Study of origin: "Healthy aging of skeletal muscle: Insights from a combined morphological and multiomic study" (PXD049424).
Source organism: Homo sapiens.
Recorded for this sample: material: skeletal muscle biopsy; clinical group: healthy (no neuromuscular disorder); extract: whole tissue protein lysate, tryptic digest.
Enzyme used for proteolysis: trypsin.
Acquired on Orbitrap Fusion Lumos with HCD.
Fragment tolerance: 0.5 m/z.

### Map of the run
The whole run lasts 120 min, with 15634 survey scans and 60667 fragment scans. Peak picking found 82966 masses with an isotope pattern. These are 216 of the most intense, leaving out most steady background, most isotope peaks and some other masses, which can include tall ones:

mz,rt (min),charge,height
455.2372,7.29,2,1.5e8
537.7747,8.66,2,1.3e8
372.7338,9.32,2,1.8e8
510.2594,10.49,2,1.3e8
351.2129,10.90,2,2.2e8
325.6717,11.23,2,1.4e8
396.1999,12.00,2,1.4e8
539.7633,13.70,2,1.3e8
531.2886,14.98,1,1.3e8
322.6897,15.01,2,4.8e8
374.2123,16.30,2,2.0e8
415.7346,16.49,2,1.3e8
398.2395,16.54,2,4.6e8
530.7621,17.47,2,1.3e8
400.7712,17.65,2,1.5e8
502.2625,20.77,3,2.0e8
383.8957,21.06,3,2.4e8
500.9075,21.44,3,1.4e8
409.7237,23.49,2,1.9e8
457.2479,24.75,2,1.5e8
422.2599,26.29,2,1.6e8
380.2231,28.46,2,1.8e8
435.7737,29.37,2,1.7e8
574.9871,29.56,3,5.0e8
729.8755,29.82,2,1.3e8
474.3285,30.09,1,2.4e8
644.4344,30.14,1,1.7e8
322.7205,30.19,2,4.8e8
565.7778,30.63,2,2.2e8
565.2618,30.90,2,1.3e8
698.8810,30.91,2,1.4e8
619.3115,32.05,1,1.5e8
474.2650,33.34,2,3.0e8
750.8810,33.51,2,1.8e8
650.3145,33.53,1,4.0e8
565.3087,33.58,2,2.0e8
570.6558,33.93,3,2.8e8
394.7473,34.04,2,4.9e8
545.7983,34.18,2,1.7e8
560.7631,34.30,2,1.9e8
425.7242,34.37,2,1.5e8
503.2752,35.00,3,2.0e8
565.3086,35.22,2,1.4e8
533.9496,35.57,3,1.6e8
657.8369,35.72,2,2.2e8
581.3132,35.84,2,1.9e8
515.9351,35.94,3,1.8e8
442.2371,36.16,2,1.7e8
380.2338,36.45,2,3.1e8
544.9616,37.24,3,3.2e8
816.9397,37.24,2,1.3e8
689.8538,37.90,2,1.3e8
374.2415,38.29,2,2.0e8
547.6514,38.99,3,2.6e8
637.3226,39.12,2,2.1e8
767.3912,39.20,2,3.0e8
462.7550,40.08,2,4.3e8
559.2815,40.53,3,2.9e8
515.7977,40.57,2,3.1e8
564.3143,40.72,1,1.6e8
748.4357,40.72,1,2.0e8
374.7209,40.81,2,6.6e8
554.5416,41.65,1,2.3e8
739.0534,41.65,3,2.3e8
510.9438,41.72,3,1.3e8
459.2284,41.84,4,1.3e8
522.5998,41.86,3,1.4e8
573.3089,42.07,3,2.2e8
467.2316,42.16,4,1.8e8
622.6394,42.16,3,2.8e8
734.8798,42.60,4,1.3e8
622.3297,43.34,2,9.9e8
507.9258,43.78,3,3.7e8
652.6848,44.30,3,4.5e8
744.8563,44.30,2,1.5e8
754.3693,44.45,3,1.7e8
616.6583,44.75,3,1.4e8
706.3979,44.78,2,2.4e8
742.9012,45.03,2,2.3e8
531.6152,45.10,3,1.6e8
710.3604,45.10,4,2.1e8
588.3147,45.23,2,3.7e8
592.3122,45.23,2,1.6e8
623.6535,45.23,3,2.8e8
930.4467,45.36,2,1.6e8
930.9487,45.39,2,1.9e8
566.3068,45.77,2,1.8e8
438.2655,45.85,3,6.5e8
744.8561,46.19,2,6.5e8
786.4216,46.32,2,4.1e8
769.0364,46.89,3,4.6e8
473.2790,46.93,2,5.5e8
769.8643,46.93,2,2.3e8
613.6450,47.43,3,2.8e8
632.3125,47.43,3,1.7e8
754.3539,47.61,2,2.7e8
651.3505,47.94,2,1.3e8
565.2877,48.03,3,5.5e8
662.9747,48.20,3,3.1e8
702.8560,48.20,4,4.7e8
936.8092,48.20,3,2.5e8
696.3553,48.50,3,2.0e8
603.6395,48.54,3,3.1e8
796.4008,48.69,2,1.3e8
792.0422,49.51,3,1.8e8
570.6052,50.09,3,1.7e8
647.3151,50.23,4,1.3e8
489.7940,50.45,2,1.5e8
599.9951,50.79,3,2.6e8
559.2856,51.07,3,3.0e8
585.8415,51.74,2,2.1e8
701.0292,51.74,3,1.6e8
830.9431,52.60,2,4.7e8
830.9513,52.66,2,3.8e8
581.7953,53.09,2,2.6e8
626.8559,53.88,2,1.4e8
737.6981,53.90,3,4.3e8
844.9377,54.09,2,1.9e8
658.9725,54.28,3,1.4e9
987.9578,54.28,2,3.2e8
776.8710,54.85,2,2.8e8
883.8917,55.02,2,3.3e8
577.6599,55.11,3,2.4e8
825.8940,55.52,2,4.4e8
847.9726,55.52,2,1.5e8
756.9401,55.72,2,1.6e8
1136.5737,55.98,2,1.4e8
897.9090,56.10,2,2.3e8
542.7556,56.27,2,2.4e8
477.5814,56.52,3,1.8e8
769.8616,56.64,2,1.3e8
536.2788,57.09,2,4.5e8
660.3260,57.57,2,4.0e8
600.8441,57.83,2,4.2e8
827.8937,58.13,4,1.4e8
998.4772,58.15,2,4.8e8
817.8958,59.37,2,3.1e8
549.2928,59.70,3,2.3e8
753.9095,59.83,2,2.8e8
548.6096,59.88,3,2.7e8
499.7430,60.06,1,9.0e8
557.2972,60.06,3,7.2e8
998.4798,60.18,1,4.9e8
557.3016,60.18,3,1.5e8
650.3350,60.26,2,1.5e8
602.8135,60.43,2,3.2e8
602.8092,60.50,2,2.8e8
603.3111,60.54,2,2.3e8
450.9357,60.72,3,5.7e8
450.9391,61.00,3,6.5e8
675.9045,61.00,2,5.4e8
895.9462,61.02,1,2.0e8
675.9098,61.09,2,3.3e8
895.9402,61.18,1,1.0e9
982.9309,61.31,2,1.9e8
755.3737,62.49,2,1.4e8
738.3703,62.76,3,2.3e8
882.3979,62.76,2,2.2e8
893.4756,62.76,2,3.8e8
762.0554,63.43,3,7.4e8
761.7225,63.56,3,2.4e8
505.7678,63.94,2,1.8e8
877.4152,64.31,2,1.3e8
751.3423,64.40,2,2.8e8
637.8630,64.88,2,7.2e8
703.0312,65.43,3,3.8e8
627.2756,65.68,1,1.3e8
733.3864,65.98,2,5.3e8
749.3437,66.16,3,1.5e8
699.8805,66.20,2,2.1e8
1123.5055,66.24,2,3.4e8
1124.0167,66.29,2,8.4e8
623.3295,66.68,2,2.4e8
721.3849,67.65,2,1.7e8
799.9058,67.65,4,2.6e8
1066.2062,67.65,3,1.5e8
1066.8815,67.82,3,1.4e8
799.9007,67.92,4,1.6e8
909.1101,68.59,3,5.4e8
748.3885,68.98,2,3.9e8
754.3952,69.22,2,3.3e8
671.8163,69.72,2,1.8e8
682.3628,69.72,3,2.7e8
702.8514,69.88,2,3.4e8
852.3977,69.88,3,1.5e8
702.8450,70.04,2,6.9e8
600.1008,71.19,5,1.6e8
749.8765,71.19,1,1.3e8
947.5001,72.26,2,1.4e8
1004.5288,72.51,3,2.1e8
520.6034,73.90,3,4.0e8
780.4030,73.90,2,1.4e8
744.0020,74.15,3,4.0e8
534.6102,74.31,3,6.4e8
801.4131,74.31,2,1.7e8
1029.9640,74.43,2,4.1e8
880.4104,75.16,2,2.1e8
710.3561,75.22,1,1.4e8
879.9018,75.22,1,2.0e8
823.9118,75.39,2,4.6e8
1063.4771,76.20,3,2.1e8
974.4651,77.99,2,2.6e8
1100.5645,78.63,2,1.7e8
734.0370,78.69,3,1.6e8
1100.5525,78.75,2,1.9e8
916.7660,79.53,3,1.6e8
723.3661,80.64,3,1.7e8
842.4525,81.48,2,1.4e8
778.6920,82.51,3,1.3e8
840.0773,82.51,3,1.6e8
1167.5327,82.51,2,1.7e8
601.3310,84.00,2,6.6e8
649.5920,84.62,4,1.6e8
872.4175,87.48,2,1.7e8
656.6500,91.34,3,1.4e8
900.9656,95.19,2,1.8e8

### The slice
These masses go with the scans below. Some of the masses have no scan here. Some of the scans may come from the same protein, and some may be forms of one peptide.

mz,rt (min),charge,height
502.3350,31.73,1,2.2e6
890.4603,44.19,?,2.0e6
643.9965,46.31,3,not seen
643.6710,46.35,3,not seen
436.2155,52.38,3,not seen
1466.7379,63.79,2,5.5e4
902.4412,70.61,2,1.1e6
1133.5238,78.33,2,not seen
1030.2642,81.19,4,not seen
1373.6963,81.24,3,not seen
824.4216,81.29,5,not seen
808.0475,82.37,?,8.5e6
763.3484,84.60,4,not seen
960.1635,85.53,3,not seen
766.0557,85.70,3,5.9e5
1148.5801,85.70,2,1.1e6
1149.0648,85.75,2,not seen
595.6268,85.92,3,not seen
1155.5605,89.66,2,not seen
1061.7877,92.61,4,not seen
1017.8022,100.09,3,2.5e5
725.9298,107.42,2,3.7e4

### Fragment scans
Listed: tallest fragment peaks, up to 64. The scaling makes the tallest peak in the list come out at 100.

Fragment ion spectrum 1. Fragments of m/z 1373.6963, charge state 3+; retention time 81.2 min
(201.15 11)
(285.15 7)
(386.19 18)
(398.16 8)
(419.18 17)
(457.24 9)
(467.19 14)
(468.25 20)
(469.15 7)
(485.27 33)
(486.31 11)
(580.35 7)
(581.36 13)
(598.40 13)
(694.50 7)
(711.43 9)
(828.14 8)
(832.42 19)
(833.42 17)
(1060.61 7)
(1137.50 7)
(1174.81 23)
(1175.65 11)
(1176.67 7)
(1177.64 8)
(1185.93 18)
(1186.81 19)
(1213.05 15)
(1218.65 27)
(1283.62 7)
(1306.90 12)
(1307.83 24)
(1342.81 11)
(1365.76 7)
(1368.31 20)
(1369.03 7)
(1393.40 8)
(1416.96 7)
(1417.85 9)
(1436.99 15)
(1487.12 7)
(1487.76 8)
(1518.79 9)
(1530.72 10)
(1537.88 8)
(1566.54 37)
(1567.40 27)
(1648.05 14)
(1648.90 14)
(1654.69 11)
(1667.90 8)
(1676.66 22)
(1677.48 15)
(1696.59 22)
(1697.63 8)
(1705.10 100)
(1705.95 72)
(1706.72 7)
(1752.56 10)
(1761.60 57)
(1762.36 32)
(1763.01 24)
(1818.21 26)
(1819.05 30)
Suggested sequence: SLANVILGGYGTTSTAGGKPMEISGTHTEIN(deam)LDNAIDMIR
Reliability: leaning, 75%
Other candidates: another sequence or form (doubtful, 25%)
From: NAD(P) transhydrogenase, mitochondrial (NNT, Q13423), if the peptide is right
Fragment ions:
mz,ion
419.18,y3
832.42,y7
1060.61,y9
1518.79,y13
1137.50,y20(2+)
1185.93,y21(2+)
1393.40,y26(2+)
1436.99,y27(2+)
1487.12,y28(2+)
1537.88,y29(2+)
1566.54,y30(2+)
1648.05,y31(2+)
1676.66,y32(2+)
1705.10,y33(2+)
1761.60,y34(2+)
1174.81,y34(3+)
1818.21,y35(2+)
1283.62,y37(3+)
201.15,b2
386.19,b4
485.27,b5
598.40,b6
711.43,b7
1530.72,b31(2+)
1752.56,y34-H2O(2+)
467.19,b5-H2O
468.25,b5-NH3
580.35,b6-H2O
581.36,b6-NH3
694.50,b7-NH3
457.24,a5
1342.81,y25(2+) or b28-H2O(2+)
1417.85,y12 or b15-H2O
469.15,b5-NH3 M+1
486.31,b5 M+1

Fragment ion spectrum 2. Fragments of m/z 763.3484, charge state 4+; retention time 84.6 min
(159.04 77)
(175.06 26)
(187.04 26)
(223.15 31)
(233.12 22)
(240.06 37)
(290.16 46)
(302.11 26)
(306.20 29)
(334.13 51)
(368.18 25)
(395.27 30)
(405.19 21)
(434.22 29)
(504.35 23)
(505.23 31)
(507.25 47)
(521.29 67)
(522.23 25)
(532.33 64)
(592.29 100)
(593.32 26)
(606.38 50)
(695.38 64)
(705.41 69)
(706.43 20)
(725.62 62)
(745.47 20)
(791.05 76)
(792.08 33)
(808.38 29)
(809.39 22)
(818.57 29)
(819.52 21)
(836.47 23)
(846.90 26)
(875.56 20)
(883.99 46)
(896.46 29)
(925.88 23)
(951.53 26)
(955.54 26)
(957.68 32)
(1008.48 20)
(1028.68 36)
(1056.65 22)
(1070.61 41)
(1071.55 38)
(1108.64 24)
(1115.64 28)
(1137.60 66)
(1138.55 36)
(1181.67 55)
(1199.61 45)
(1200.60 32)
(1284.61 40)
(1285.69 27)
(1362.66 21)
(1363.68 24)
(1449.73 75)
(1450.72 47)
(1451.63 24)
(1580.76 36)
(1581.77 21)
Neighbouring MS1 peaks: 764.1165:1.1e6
Suggested sequence: LQHQVTEDGEFWMSYEDFIYHFTK
Reliability: confident, 99%
From: Calpain-3 (CAPN3, P20807)
Fragment ions:
mz,ion
395.27,y3
532.33,y4
695.38,y5
808.38,y6
955.54,y7
1070.61,y8
1199.61,y9
1362.66,y10
1449.73,y11
725.62,y11(2+)
1580.76,y12
791.05,y12(2+)
883.99,y13(2+)
957.68,y14(2+)
507.25,b4
606.38,b5
836.47,b7
951.53,b8
1008.48,b9
1137.60,b10
1284.61,b11
159.04,imm(W)
1138.55,b10 M+1
1200.60,y9 M+1
1285.69,b11 M+1
1450.72,y11 M+1
1581.77,y12 M+1

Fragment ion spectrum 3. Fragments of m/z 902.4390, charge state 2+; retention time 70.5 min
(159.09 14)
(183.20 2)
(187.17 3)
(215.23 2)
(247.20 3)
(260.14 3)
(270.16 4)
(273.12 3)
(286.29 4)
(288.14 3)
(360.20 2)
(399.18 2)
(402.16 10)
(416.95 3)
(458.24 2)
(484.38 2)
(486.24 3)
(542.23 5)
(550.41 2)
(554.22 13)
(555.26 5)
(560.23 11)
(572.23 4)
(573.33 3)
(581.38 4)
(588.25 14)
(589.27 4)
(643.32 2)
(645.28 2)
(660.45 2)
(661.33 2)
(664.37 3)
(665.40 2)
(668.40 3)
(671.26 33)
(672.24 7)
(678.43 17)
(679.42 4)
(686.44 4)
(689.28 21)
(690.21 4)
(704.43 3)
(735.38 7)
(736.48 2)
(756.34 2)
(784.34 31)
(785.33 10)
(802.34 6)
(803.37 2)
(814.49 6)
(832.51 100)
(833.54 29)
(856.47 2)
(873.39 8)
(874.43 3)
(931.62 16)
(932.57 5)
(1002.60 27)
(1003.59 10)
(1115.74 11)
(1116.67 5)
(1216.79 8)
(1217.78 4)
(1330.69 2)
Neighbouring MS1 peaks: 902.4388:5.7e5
Suggested sequence: C(pyrocam)EEWTIAVPGPPHSLK
Reliability: leaning, 75%
Other candidates: another sequence or form (doubtful, 25%)
From: Myomesin-1 (MYOM1, P52179), if the peptide is right
Fragment ions:
mz,ion
260.14,y2
484.38,y4
581.38,y5
678.43,y6
735.38,y7
832.51,y8
416.95,y8(2+)
931.62,y9
1002.60,y10
1115.74,y11
1216.79,y12
273.12,b2
402.16,b3
588.25,b4
689.28,b5
802.34,b6
873.39,b7
660.45,y6-H2O
814.49,y8-H2O
671.26,b5-H2O
784.34,b6-H2O
560.23,a4
159.09,imm(W)
589.27,b4 M+1
679.42,y6 M+1
690.21,b5 M+1
736.48,y7 M+1
785.33,b6-H2O M+1
803.37,b6 M+1
833.54,y8 M+1
874.43,b7 M+1
932.57,y9 M+1
1003.59,y10 M+1
1116.67,y11 M+1
1217.78,y12 M+1

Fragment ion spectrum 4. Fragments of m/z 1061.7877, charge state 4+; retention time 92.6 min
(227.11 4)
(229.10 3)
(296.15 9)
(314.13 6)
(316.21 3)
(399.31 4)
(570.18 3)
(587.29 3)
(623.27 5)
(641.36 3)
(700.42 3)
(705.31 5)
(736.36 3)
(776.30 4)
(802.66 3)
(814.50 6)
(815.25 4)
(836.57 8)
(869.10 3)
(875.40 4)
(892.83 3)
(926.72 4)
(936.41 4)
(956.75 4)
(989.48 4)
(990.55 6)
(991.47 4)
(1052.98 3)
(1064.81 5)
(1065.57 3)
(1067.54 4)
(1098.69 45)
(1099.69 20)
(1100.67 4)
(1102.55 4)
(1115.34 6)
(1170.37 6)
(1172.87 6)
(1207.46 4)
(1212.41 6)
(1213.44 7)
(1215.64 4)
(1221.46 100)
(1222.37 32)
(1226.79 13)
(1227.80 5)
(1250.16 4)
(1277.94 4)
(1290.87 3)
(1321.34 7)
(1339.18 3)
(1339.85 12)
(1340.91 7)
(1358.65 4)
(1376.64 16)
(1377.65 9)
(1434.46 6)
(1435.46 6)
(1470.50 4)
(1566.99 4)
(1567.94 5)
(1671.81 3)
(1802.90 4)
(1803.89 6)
Suggested sequence: IDSYQEPFTHSAPESIPDTFEDAVNILKPSTIIGVAGAGR as its M+1 isotope
Reliability: fairly confident, 85%
Other candidates: another sequence or form (doubtful, 15%)
From: NAD-dependent malic enzyme, mitochondrial (ME2, P23368)
Fragment ions:
mz,ion
587.29,y7
700.42,y8
1098.69,y12
1226.79,y13
1339.85,y14
1566.99,y16
869.10,y18(2+)
926.72,y19(2+)
1064.81,y21(2+)
1115.34,y22(2+)
1172.87,y23(2+)
1221.46,y24(2+)
1277.94,y25(2+)
1321.34,y26(2+)
1434.46,y28(2+)
229.10,b2
316.21,b3
736.36,b6
1376.64,b12
1802.90,b16
1358.65,b12-H2O
1671.81,b15-H2O
836.57,b15-H2O(2+)
1099.69,y12 M+1
1227.80,y13 M+1
1340.91,y14 M+1
1377.65,b12 M+1

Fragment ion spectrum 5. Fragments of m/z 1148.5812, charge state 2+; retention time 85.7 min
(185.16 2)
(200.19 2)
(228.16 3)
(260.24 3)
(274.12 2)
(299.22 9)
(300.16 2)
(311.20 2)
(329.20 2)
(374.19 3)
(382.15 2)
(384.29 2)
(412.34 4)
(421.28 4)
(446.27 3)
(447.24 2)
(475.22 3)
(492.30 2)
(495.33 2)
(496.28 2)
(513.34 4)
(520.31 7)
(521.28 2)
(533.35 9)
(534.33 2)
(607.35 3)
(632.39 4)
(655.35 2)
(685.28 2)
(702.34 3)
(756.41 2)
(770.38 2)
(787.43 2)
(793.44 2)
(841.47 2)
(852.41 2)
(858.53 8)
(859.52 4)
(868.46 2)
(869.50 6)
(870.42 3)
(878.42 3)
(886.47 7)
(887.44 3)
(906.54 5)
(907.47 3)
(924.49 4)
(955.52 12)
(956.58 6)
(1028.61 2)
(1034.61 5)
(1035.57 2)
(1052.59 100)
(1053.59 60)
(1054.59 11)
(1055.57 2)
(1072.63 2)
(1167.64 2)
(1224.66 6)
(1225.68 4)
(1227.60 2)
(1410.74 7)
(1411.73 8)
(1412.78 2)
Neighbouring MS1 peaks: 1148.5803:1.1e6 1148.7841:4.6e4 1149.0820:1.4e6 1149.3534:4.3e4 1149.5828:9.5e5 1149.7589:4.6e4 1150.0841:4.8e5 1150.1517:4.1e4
Suggested sequence: ALNLTC(cam)NVWGDPPPEVSWLK
Reliability: confident, 99%
From: Myomesin-1 (MYOM1, P52179)
Fragment ions:
mz,ion
260.24,y2
446.27,y3
533.35,y4
632.39,y5
858.53,y7
955.52,y8
1052.59,y9
1167.64,y10
1224.66,y11
185.16,b2
299.22,b3
412.34,b4
513.34,b5
787.43,b7
886.47,b8
1072.63,b9
841.47,y7-NH3
1034.61,y9-H2O
495.33,b5-H2O
655.35,b6-H2O
770.38,b7-NH3
868.46,b8-H2O
869.50,b8-NH3
1227.60,b11-NH3
384.29,a4
534.33,y4 M+1
859.52,y7 M+1
870.42,b8-NH3 M+1
887.44,b8 M+1
956.58,y8 M+1
1053.59,y9 M+1
1225.68,y11 M+1

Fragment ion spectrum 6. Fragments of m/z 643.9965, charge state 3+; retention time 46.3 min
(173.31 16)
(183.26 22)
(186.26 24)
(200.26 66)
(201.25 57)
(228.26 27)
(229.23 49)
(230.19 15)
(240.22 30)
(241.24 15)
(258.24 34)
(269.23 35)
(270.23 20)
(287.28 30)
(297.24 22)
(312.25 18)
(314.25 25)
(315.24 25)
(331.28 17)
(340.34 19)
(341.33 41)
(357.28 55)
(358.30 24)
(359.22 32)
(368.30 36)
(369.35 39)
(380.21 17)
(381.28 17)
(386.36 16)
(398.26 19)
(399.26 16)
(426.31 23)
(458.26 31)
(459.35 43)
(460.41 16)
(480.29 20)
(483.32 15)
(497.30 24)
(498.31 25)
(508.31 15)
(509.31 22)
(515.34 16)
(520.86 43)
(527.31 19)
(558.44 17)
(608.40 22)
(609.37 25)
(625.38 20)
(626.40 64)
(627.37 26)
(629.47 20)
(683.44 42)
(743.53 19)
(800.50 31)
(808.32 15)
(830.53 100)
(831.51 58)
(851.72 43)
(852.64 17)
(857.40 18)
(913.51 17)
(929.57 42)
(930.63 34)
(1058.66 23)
Suggested sequence: unidentified

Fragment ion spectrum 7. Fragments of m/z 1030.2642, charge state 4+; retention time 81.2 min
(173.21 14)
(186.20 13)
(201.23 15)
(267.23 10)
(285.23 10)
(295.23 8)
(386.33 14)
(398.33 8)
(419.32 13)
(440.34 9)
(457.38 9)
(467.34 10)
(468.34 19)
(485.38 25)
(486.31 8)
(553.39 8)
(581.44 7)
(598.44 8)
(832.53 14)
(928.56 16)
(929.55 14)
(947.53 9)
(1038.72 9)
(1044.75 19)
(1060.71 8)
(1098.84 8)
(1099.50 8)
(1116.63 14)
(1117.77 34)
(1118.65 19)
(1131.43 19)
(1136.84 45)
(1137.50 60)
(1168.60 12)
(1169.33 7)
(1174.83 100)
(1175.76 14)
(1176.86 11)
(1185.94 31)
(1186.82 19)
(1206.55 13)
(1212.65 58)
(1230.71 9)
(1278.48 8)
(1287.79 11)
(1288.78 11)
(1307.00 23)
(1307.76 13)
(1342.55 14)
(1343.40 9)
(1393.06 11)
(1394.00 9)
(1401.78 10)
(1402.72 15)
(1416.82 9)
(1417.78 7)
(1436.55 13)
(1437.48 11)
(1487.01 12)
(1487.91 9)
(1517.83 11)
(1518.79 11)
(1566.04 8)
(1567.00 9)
Suggested sequence: SLANVILGGYGTTSTAGGKPMEISGTHTEINLDNAIDMIR
Reliability: confident, 99%
From: NAD(P) transhydrogenase, mitochondrial (NNT, Q13423)
Fragment ions:
mz,ion
419.32,y3
832.53,y7
947.53,y8
1060.71,y9
1174.83,y10
1287.79,y11
1416.82,y12
1517.83,y13
1137.50,y20(2+)
1185.94,y21(2+)
1278.48,y23(2+)
1342.55,y25(2+)
1393.06,y26(2+)
1436.55,y27(2+)
1487.01,y28(2+)
1566.04,y30(2+)
1098.84,y31(3+)
1117.77,y32(3+)
201.23,b2
386.33,b4
485.38,b5
598.44,b6
467.34,b5-H2O
468.34,b5-NH3
581.44,b6-NH3
1230.71,b13-NH3
173.21,a2
457.38,a5
1307.00,y24(2+) or y38(3+)
486.31,b5 M+1
1175.76,y10 M+1
1288.78,y11 M+1
1518.79,y13 M+1

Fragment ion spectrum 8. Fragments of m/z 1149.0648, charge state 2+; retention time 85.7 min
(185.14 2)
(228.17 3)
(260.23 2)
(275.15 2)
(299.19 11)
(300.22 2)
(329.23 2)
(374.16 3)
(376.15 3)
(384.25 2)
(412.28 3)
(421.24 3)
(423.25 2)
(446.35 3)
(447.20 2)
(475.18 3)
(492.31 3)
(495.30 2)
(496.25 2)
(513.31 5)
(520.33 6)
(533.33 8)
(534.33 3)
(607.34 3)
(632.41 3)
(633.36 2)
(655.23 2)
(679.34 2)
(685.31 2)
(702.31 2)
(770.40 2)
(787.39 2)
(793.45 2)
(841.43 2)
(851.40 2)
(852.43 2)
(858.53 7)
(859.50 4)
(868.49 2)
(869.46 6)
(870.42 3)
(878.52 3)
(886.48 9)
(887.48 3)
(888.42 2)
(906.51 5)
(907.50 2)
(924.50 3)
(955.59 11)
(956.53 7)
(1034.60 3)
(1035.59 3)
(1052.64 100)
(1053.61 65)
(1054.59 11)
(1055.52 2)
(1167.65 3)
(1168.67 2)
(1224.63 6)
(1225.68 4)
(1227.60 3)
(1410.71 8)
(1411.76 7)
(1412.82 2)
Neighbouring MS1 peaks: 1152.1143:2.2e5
Suggested sequence: ALNLTC(cam)NVWGDPPPEVSWLK as its M+1 isotope
Reliability: doubtful, 30%
Other candidates: ALNLTC(cam)N(deam)VWGDPPPEVSWLK (doubtful, 25%); another sequence or form (tentative, 45%)
From: Myomesin-1 (MYOM1, P52179), if the peptide is right
Fragment ions under the best match:
mz,ion
260.23,y2
446.35,y3
533.33,y4
632.41,y5
955.59,y8
1052.64,y9
1167.65,y10
1224.63,y11
1410.71,y12
185.14,b2
299.19,b3
412.28,b4
513.31,b5
787.39,b7
886.48,b8
841.43,y7-NH3
1034.60,y9-H2O
495.30,b5-H2O
770.40,b7-NH3
868.49,b8-H2O
869.46,b8-NH3
1227.60,b11-NH3
384.25,a4
534.33,y4 M+1
633.36,y5 M+1
870.42,b8-NH3 M+1
887.48,b8 M+1
956.53,y8 M+1
1053.61,y9 M+1
1168.67,y10 M+1
1225.68,y11 M+1
1411.76,y12 M+1

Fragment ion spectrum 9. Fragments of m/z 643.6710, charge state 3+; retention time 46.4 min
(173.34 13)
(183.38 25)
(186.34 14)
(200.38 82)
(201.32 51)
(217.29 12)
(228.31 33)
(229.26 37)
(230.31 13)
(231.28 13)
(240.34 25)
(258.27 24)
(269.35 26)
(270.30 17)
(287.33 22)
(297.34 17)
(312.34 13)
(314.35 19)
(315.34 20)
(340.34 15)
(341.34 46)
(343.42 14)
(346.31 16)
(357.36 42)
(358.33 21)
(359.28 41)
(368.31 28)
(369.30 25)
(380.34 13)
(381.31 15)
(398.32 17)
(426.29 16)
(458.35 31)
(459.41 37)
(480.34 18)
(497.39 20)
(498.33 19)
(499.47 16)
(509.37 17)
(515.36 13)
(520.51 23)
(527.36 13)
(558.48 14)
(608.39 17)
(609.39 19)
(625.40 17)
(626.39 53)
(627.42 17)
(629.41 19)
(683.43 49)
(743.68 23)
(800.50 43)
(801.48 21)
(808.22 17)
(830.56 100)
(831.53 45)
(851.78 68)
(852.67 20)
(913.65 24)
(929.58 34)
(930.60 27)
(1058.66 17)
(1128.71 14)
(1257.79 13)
Suggested sequence: NLSEEVENTISVDRPVK
Reliability: confident, 99%
From: Calpain-3 (CAPN3, P20807)
Fragment ions:
mz,ion
343.42,y3
357.36,y6(2+)
800.50,y7
913.65,y8
1128.71,y10
1257.79,y11
629.41,y11(2+)
743.68,y13(2+)
808.22,y14(2+)
851.78,y15(2+)
228.31,b2
315.34,b3
458.35,b8(2+)
426.29,b4-H2O
200.38,a2
287.33,a3 or b5(2+)

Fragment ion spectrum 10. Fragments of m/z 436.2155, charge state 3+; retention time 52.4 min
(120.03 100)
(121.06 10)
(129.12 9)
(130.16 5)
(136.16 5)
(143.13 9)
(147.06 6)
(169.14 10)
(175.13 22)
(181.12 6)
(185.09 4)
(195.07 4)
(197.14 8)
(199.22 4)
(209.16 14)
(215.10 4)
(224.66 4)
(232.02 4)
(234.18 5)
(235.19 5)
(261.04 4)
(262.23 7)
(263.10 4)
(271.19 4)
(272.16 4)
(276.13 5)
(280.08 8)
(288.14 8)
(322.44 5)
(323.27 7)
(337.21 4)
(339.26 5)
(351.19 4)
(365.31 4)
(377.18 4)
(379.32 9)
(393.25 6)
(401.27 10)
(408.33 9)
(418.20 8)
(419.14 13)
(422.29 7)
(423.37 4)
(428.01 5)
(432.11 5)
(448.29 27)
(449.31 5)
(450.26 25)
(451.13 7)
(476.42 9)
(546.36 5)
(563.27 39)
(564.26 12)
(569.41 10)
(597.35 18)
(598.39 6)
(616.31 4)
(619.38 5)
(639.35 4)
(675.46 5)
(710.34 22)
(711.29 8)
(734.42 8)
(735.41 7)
Suggested sequence: HAALGFFDC(cam)LR
Reliability: confident, 99%
From: Dehydrogenase/reductase SDR family member 7C (DHRS7C, A6NNS2)
Fragment ions:
mz,ion
175.13,y1
288.14,y2
448.29,y3
563.27,y4
710.34,y5
209.16,b2
280.08,b3
393.25,b4
450.26,b5
597.35,b6
271.19,y2-NH3
181.12,a2
120.03,imm(F)
449.31,y3 M+1
451.13,b5 M+1
564.26,y4 M+1
598.39,b6 M+1
711.29,y5 M+1

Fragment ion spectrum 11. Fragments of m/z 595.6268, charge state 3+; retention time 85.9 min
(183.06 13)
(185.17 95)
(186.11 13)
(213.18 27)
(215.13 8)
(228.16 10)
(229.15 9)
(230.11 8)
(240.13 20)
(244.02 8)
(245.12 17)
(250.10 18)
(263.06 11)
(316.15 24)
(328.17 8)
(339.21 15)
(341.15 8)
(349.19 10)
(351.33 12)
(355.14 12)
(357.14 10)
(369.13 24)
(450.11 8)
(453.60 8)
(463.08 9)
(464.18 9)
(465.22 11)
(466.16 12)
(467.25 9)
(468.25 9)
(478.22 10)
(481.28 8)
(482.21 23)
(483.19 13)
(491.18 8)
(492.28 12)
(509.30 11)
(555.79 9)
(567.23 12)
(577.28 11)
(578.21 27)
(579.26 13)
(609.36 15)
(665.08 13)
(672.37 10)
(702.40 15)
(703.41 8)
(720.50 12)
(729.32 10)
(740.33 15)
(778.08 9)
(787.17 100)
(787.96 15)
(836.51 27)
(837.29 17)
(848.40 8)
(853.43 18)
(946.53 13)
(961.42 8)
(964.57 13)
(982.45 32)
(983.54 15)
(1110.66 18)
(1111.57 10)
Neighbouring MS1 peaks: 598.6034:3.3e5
Suggested sequence: LVDEAFKELMMEVCK
Reliability: confident, 99%
From: Myomesin-1 (MYOM1, P52179)
Fragment ions:
mz,ion
250.10,y2
349.19,y3
478.22,y4
609.36,y5
740.33,y6
853.43,y7
982.45,y8
1110.66,y9
555.79,y9(2+)
665.08,y11(2+)
729.32,y12(2+)
787.17,y13(2+)
836.51,y14(2+)
213.18,b2
328.17,b3
185.17,a2
983.54,y8 M+1
1111.57,y9 M+1

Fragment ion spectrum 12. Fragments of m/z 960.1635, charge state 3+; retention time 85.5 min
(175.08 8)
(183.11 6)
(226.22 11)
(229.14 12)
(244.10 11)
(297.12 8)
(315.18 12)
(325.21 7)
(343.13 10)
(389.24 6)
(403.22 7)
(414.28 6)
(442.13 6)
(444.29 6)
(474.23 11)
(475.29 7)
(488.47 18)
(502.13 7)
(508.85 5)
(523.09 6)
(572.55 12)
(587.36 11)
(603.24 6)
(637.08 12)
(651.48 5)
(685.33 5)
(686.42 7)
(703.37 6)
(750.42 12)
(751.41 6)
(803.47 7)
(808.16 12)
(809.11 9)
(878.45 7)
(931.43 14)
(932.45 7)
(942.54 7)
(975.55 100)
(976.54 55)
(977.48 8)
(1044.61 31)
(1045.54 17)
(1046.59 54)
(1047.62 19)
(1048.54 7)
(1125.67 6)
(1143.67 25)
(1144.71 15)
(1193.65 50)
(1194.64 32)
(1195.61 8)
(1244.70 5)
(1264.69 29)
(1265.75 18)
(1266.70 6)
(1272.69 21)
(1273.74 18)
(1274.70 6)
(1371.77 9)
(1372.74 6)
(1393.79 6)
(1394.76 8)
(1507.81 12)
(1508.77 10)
Suggested sequence: AGLSLKDMDLVEVNEAFAPQYLAVER
Reliability: confident, 99%
From: 3-ketoacyl-CoA thiolase, mitochondrial (ACAA2, P42765)
Fragment ions:
mz,ion
175.08,y1
403.22,y3
474.23,y4
587.36,y5
750.42,y6
878.45,y7
975.55,y8
488.47,y8(2+)
1046.59,y9
1193.65,y10
1264.69,y11
1393.79,y12
1507.81,y13
685.33,b7
343.13,b7(2+)
931.43,b9
1044.61,b10
1143.67,b11
572.55,b11(2+)
1272.69,b12
637.08,b12(2+)
1371.77,b13
686.42,b13(2+)
808.16,b15(2+)
1125.67,b11-H2O
414.28,a5
1244.70,a12
751.41,y6 M+1
932.45,b9 M+1
976.54,y8 M+1
1045.54,b10 M+1
1047.62,y9 M+1
1144.71,b11 M+1
1194.64,y10 M+1
1265.75,y11 M+1
1273.74,b12 M+1
1372.74,b13 M+1
1508.77,y13 M+1

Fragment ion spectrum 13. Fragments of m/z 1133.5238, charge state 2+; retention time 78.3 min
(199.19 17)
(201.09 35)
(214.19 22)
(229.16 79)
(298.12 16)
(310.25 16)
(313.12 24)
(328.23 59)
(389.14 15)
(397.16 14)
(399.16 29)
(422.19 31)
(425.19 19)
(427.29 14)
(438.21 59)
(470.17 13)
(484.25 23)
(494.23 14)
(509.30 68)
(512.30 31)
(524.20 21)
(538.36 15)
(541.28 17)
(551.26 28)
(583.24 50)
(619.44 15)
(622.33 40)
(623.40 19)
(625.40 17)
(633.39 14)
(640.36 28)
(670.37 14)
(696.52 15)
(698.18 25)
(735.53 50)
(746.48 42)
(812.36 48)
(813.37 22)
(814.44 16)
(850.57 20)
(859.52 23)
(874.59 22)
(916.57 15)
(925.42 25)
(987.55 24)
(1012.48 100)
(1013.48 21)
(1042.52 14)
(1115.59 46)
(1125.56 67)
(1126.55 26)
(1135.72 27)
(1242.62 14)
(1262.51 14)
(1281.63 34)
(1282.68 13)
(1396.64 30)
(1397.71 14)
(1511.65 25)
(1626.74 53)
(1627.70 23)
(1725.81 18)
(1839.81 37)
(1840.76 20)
Suggested sequence: EVVVNVDDDGVISLNFEC(cam)DK
Reliability: fairly confident, 90%
From: Myomesin-1 (MYOM1, P52179)
Fragment ions:
mz,ion
422.19,y3
551.26,y4
698.18,y5
812.36,y6
925.42,y7
1012.48,y8
1125.56,y9
1281.63,y11
1396.64,y12
1511.65,y13
1626.74,y14
1725.81,y15
1839.81,y16
229.16,b2
328.23,b3
427.29,b4
541.28,b5
640.36,b6
1042.52,b10
310.25,b3-H2O
524.20,b5-NH3
622.33,b6-H2O
201.09,a2
813.37,y6 M+1
1013.48,y8 M+1
1126.55,y9 M+1
1282.68,y11 M+1
1397.71,y12 M+1
1627.70,y14 M+1
1840.76,y16 M+1

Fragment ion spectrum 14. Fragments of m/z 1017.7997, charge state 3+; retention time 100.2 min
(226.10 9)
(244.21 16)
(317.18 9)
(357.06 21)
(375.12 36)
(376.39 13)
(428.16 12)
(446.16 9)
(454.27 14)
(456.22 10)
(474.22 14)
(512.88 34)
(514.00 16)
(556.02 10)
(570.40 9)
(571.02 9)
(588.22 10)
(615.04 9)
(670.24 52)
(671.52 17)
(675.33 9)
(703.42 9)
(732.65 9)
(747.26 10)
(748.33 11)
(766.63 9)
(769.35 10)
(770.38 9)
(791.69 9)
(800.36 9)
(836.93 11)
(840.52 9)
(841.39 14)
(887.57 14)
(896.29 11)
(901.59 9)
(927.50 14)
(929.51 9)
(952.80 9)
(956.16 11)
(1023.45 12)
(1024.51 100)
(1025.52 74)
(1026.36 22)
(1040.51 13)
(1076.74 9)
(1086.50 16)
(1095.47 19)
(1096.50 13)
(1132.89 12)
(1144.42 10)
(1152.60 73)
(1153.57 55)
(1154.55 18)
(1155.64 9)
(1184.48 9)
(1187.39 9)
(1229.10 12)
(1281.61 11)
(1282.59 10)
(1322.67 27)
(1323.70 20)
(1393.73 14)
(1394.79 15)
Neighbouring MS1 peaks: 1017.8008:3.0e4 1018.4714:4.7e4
Suggested sequence: ENMVYQFQVAAMNMAGLGAPSAVSEC(cam)FK as its M+1 isotope
Reliability: leaning, 65%
Other candidates: ENMVYQ(deam)FQVAAMNMAGLGAPSAVSEC(cam)FK (doubtful, 15%); ENMVYQFQVAAMN(deam)MAGLGAPSAVSEC(cam)FK (doubtful, 5%); another sequence or form (doubtful, 15%)
From: Myomesin-1 (MYOM1, P52179)
Fragment ions under the best match:
mz,ion
454.27,y3
670.24,y5
769.35,y6
840.52,y7
927.50,y8
1024.51,y9
512.88,y9(2+)
1095.47,y10
1152.60,y11
1322.67,y13
1393.73,y14
244.21,b2
375.12,b3
474.22,b4
1040.51,b8
1281.61,b11
226.10,b2-H2O
456.22,b4-H2O
747.26,b6-H2O
748.33,b6-NH3
1023.45,b8-NH3
1025.52,y9 M+1
1096.50,y10 M+1
1153.57,y11 M+1
1282.59,b11 M+1
1323.70,y13 M+1

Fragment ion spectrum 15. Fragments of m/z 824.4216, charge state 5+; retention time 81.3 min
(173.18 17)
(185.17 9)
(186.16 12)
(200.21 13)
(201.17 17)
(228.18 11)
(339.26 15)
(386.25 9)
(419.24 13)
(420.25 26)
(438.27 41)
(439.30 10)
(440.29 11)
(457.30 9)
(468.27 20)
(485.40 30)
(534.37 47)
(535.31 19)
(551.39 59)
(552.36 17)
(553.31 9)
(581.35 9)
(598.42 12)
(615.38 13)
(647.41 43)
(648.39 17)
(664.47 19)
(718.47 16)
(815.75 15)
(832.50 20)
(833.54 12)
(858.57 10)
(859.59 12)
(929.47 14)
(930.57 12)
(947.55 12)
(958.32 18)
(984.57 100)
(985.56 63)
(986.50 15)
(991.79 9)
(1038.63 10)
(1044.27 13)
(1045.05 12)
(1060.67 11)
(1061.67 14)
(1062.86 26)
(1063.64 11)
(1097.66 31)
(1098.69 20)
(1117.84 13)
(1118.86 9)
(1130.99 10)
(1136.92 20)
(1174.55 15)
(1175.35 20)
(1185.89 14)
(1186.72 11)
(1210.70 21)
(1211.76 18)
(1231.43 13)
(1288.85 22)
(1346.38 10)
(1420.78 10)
Same neutral mass as scan 7, at another charge and at about the same time. Recurring here: scan 7's b6, y3, y7, y8, y9, y10, y21(2+) and y32(3+).
Suggested sequence: SLANVILGGYGTTSTAGGKPMEISGTHTEINLDNAIDMIR
Reliability: fairly confident, 90%
From: NAD(P) transhydrogenase, mitochondrial (NNT, Q13423)
Fragment ions:
mz,ion
419.24,y3
534.37,y4
647.41,y5
718.47,y6
832.50,y7
947.55,y8
1060.67,y9
1174.55,y10
1185.89,y21(2+)
991.79,y28(3+)
1117.84,y32(3+)
201.17,b2
386.25,b4
485.40,b5
598.42,b6
929.47,y8-H2O
468.27,b5-NH3
581.35,b6-NH3
173.18,a2
457.30,a5
1136.92,y33(3+) or y20(2+)
535.31,y4 M+1
648.39,y5 M+1
833.54,y7 M+1

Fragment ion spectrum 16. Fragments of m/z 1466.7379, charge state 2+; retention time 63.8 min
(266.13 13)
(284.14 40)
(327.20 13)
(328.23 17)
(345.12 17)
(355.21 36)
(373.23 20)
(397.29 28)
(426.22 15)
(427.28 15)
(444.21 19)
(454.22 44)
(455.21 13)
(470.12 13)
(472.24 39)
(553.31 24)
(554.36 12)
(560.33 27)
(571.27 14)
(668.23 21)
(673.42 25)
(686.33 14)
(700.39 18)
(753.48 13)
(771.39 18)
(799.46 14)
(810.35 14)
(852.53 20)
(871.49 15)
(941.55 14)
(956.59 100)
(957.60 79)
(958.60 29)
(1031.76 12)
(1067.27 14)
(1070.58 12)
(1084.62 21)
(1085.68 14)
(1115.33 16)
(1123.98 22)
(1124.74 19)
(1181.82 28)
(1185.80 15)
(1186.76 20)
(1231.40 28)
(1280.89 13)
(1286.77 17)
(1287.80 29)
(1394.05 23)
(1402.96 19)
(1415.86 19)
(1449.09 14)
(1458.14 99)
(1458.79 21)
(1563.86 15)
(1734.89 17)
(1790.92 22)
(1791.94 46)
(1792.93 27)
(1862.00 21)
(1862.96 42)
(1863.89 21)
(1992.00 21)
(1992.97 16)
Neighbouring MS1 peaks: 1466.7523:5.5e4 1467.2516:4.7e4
Suggested sequence: EGSVVVDLAAEAGGN(deam)FETTKPGELYIHK
Reliability: leaning, 65%
Other candidates: another sequence or form (doubtful, 35%)
From: NAD(P) transhydrogenase, mitochondrial (NNT, Q13423), if the peptide is right
Fragment ions:
mz,ion
284.14,y2
397.29,y3
560.33,y4
673.42,y5
956.59,y8
1084.62,y9
1185.80,y10
1286.77,y11
1415.86,y12
1734.89,y15
1791.94,y16
1862.96,y17
1992.00,y18
1181.82,y22(2+)
1231.40,y23(2+)
1280.89,y24(2+)
373.23,b4
472.24,b5
571.27,b6
686.33,b7
799.46,b8
941.55,b10
1070.58,b11
266.13,y2-H2O
355.21,b4-H2O
454.22,b5-H2O
553.31,b6-H2O
852.53,b9-H2O
345.12,a4
444.21,a5
771.39,a8
1458.14,prec-H2O(2+)
455.21,b5-H2O M+1
554.36,b6-H2O M+1
1085.68,y9 M+1
1792.93,y16 M+1
1863.89,y17 M+1
1992.97,y18 M+1

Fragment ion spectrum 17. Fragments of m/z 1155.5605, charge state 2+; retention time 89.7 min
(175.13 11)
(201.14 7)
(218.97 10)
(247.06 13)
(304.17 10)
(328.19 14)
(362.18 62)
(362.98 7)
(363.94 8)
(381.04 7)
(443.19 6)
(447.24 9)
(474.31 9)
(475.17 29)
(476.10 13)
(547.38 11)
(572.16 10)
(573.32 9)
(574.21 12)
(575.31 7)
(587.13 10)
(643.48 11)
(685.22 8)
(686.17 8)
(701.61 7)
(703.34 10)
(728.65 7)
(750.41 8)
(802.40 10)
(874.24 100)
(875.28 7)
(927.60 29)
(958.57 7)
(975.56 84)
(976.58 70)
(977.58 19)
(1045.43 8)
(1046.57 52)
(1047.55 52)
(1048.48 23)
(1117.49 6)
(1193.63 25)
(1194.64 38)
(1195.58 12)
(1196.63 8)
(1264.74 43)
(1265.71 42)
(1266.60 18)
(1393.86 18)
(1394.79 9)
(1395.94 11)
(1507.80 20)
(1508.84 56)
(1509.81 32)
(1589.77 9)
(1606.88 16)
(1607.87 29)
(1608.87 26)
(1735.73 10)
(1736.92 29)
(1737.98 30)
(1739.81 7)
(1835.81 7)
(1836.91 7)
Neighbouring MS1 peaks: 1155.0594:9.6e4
Suggested sequence: DMDLVEVNEAFAPQYLAVER as its M+1 isotope
Reliability: leaning, 75%
Other candidates: DMDLVEVN(deam)EAFAPQYLAVER (doubtful, 10%); another sequence or form (doubtful, 15%)
From: 3-ketoacyl-CoA thiolase, mitochondrial (ACAA2, P42765)
Fragment ions under the best match:
mz,ion
175.13,y1
304.17,y2
474.31,y4
750.41,y6
975.56,y8
1046.57,y9
1193.63,y10
1264.74,y11
1393.86,y12
1507.80,y13
1606.88,y14
247.06,b2
362.18,b3
475.17,b4
574.21,b5
703.34,b6
802.40,b7
1045.43,b9
1835.81,b16
958.57,y8-NH3
1589.77,y14-NH3
685.22,b6-H2O
218.97,a2
447.24,a4
362.98,b3 M+1
1265.71,y11 M+1
1394.79,y12 M+1
1836.91,b16 M+1

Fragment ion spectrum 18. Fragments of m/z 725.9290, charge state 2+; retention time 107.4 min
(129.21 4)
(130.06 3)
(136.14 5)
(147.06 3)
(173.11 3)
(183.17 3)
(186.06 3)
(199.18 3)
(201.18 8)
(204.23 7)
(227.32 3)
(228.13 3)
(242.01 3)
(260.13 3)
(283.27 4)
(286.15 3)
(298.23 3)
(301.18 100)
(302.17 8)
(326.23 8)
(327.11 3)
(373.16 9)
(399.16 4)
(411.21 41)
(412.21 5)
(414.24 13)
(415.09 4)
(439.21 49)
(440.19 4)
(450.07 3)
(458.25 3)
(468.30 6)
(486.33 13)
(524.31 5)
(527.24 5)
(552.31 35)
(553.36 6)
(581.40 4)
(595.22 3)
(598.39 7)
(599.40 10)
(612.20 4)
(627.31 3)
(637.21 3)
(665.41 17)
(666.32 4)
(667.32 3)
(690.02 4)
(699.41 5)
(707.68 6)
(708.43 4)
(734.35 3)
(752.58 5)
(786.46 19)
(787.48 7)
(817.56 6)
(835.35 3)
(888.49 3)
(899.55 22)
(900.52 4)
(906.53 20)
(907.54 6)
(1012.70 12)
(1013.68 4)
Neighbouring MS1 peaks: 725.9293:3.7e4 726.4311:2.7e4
Suggested sequence: EVD(-h2o)ILISTALIPGK
Reliability: tentative, 60%
Other candidates: E(-h2o)VDILISTALIPGK (doubtful, 25%); another sequence or form (doubtful, 15%)
From: NAD(P) transhydrogenase, mitochondrial (NNT, Q13423)
Fragment ions under the best match:
mz,ion
147.06,y1
204.23,y2
301.18,y3
414.24,y4
598.39,y6
699.41,y7
786.46,y8
899.55,y9
1012.70,y10
326.23,b3
439.21,b4
552.31,b5
665.41,b6
283.27,y3-H2O
581.40,y6-NH3
734.35,b7-H2O
906.53,b9-H2O
201.18,a2
298.23,a3
411.21,a4
524.31,a5
415.09,y4 M+1
440.19,b4 M+1
553.36,b5 M+1
666.32,b6 M+1
787.48,y8 M+1
900.52,y9 M+1
907.54,b9-H2O M+1
1013.68,y10 M+1

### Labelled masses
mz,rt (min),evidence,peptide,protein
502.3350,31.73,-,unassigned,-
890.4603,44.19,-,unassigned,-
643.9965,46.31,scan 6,unassigned,-
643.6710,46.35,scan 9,NLSEEVENTISVDRPVK,CAPN3
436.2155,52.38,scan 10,HAALGFFDC(cam)LR,DHRS7C
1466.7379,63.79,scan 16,EGSVVVDLAAEAGGN(deam)FETTKPGELYIHK (uncertain),"NNT, if the peptide is right"
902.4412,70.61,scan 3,C(pyrocam)EEWTIAVPGPPHSLK (uncertain),"MYOM1, if the peptide is right"
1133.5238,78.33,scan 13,EVVVNVDDDGVISLNFEC(cam)DK,MYOM1
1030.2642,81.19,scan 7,SLANVILGGYGTTSTAGGKPMEISGTHTEINLDNAIDMIR,NNT
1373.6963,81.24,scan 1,SLANVILGGYGTTSTAGGKPMEISGTHTEIN(deam)LDNAIDMIR (uncertain),"NNT, if the peptide is right"
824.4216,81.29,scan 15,SLANVILGGYGTTSTAGGKPMEISGTHTEINLDNAIDMIR,NNT
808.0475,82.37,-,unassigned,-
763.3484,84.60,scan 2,LQHQVTEDGEFWMSYEDFIYHFTK,CAPN3
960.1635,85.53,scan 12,AGLSLKDMDLVEVNEAFAPQYLAVER,ACAA2
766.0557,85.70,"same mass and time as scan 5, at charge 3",ALNLTC(cam)NVWGDPPPEVSWLK,MYOM1
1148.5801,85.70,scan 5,ALNLTC(cam)NVWGDPPPEVSWLK,MYOM1
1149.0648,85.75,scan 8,ALNLTC(cam)NVWGDPPPEVSWLK as its M+1 isotope (only a guess),"MYOM1, if the peptide is right"
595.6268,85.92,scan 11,LVDEAFKELMMEVCK,MYOM1
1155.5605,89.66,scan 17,DMDLVEVNEAFAPQYLAVER as its M+1 isotope (uncertain),ACAA2
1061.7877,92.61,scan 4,IDSYQEPFTHSAPESIPDTFEDAVNILKPSTIIGVAGAGR as its M+1 isotope,ME2
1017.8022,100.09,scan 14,ENMVYQFQVAAMNMAGLGAPSAVSEC(cam)FK as its M+1 isotope (modification uncertain),MYOM1
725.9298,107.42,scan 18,EVD(-h2o)ILISTALIPGK (site uncertain),NNT

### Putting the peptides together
- Scans 2 and 9: 2 peptides of Calpain-3 (CAPN3, P20807). These scans cover residues 387-410 and 579-595 of its 821 residues.
- Scans 5, 11, 13 and 14: 4 peptides of Myomesin-1 (MYOM1, P52179). These scans cover residues 1003-1030, 1143-1162, 1443-1457 and 1589-1608 of its 1685 residues. Scans 3 and 8 may belong here too.
- Scans 7, 15 and 18: 2 peptides of NAD(P) transhydrogenase, mitochondrial (NNT, Q13423). These scans cover residues 310-323 and 883-922 of its 1086 residues. Scans 1 and 16 may belong here too.
- Scans 12 and 17: 2 peptides of 3-ketoacyl-CoA thiolase, mitochondrial (ACAA2, P42765). These scans cover residues 307-332 of its 397 residues.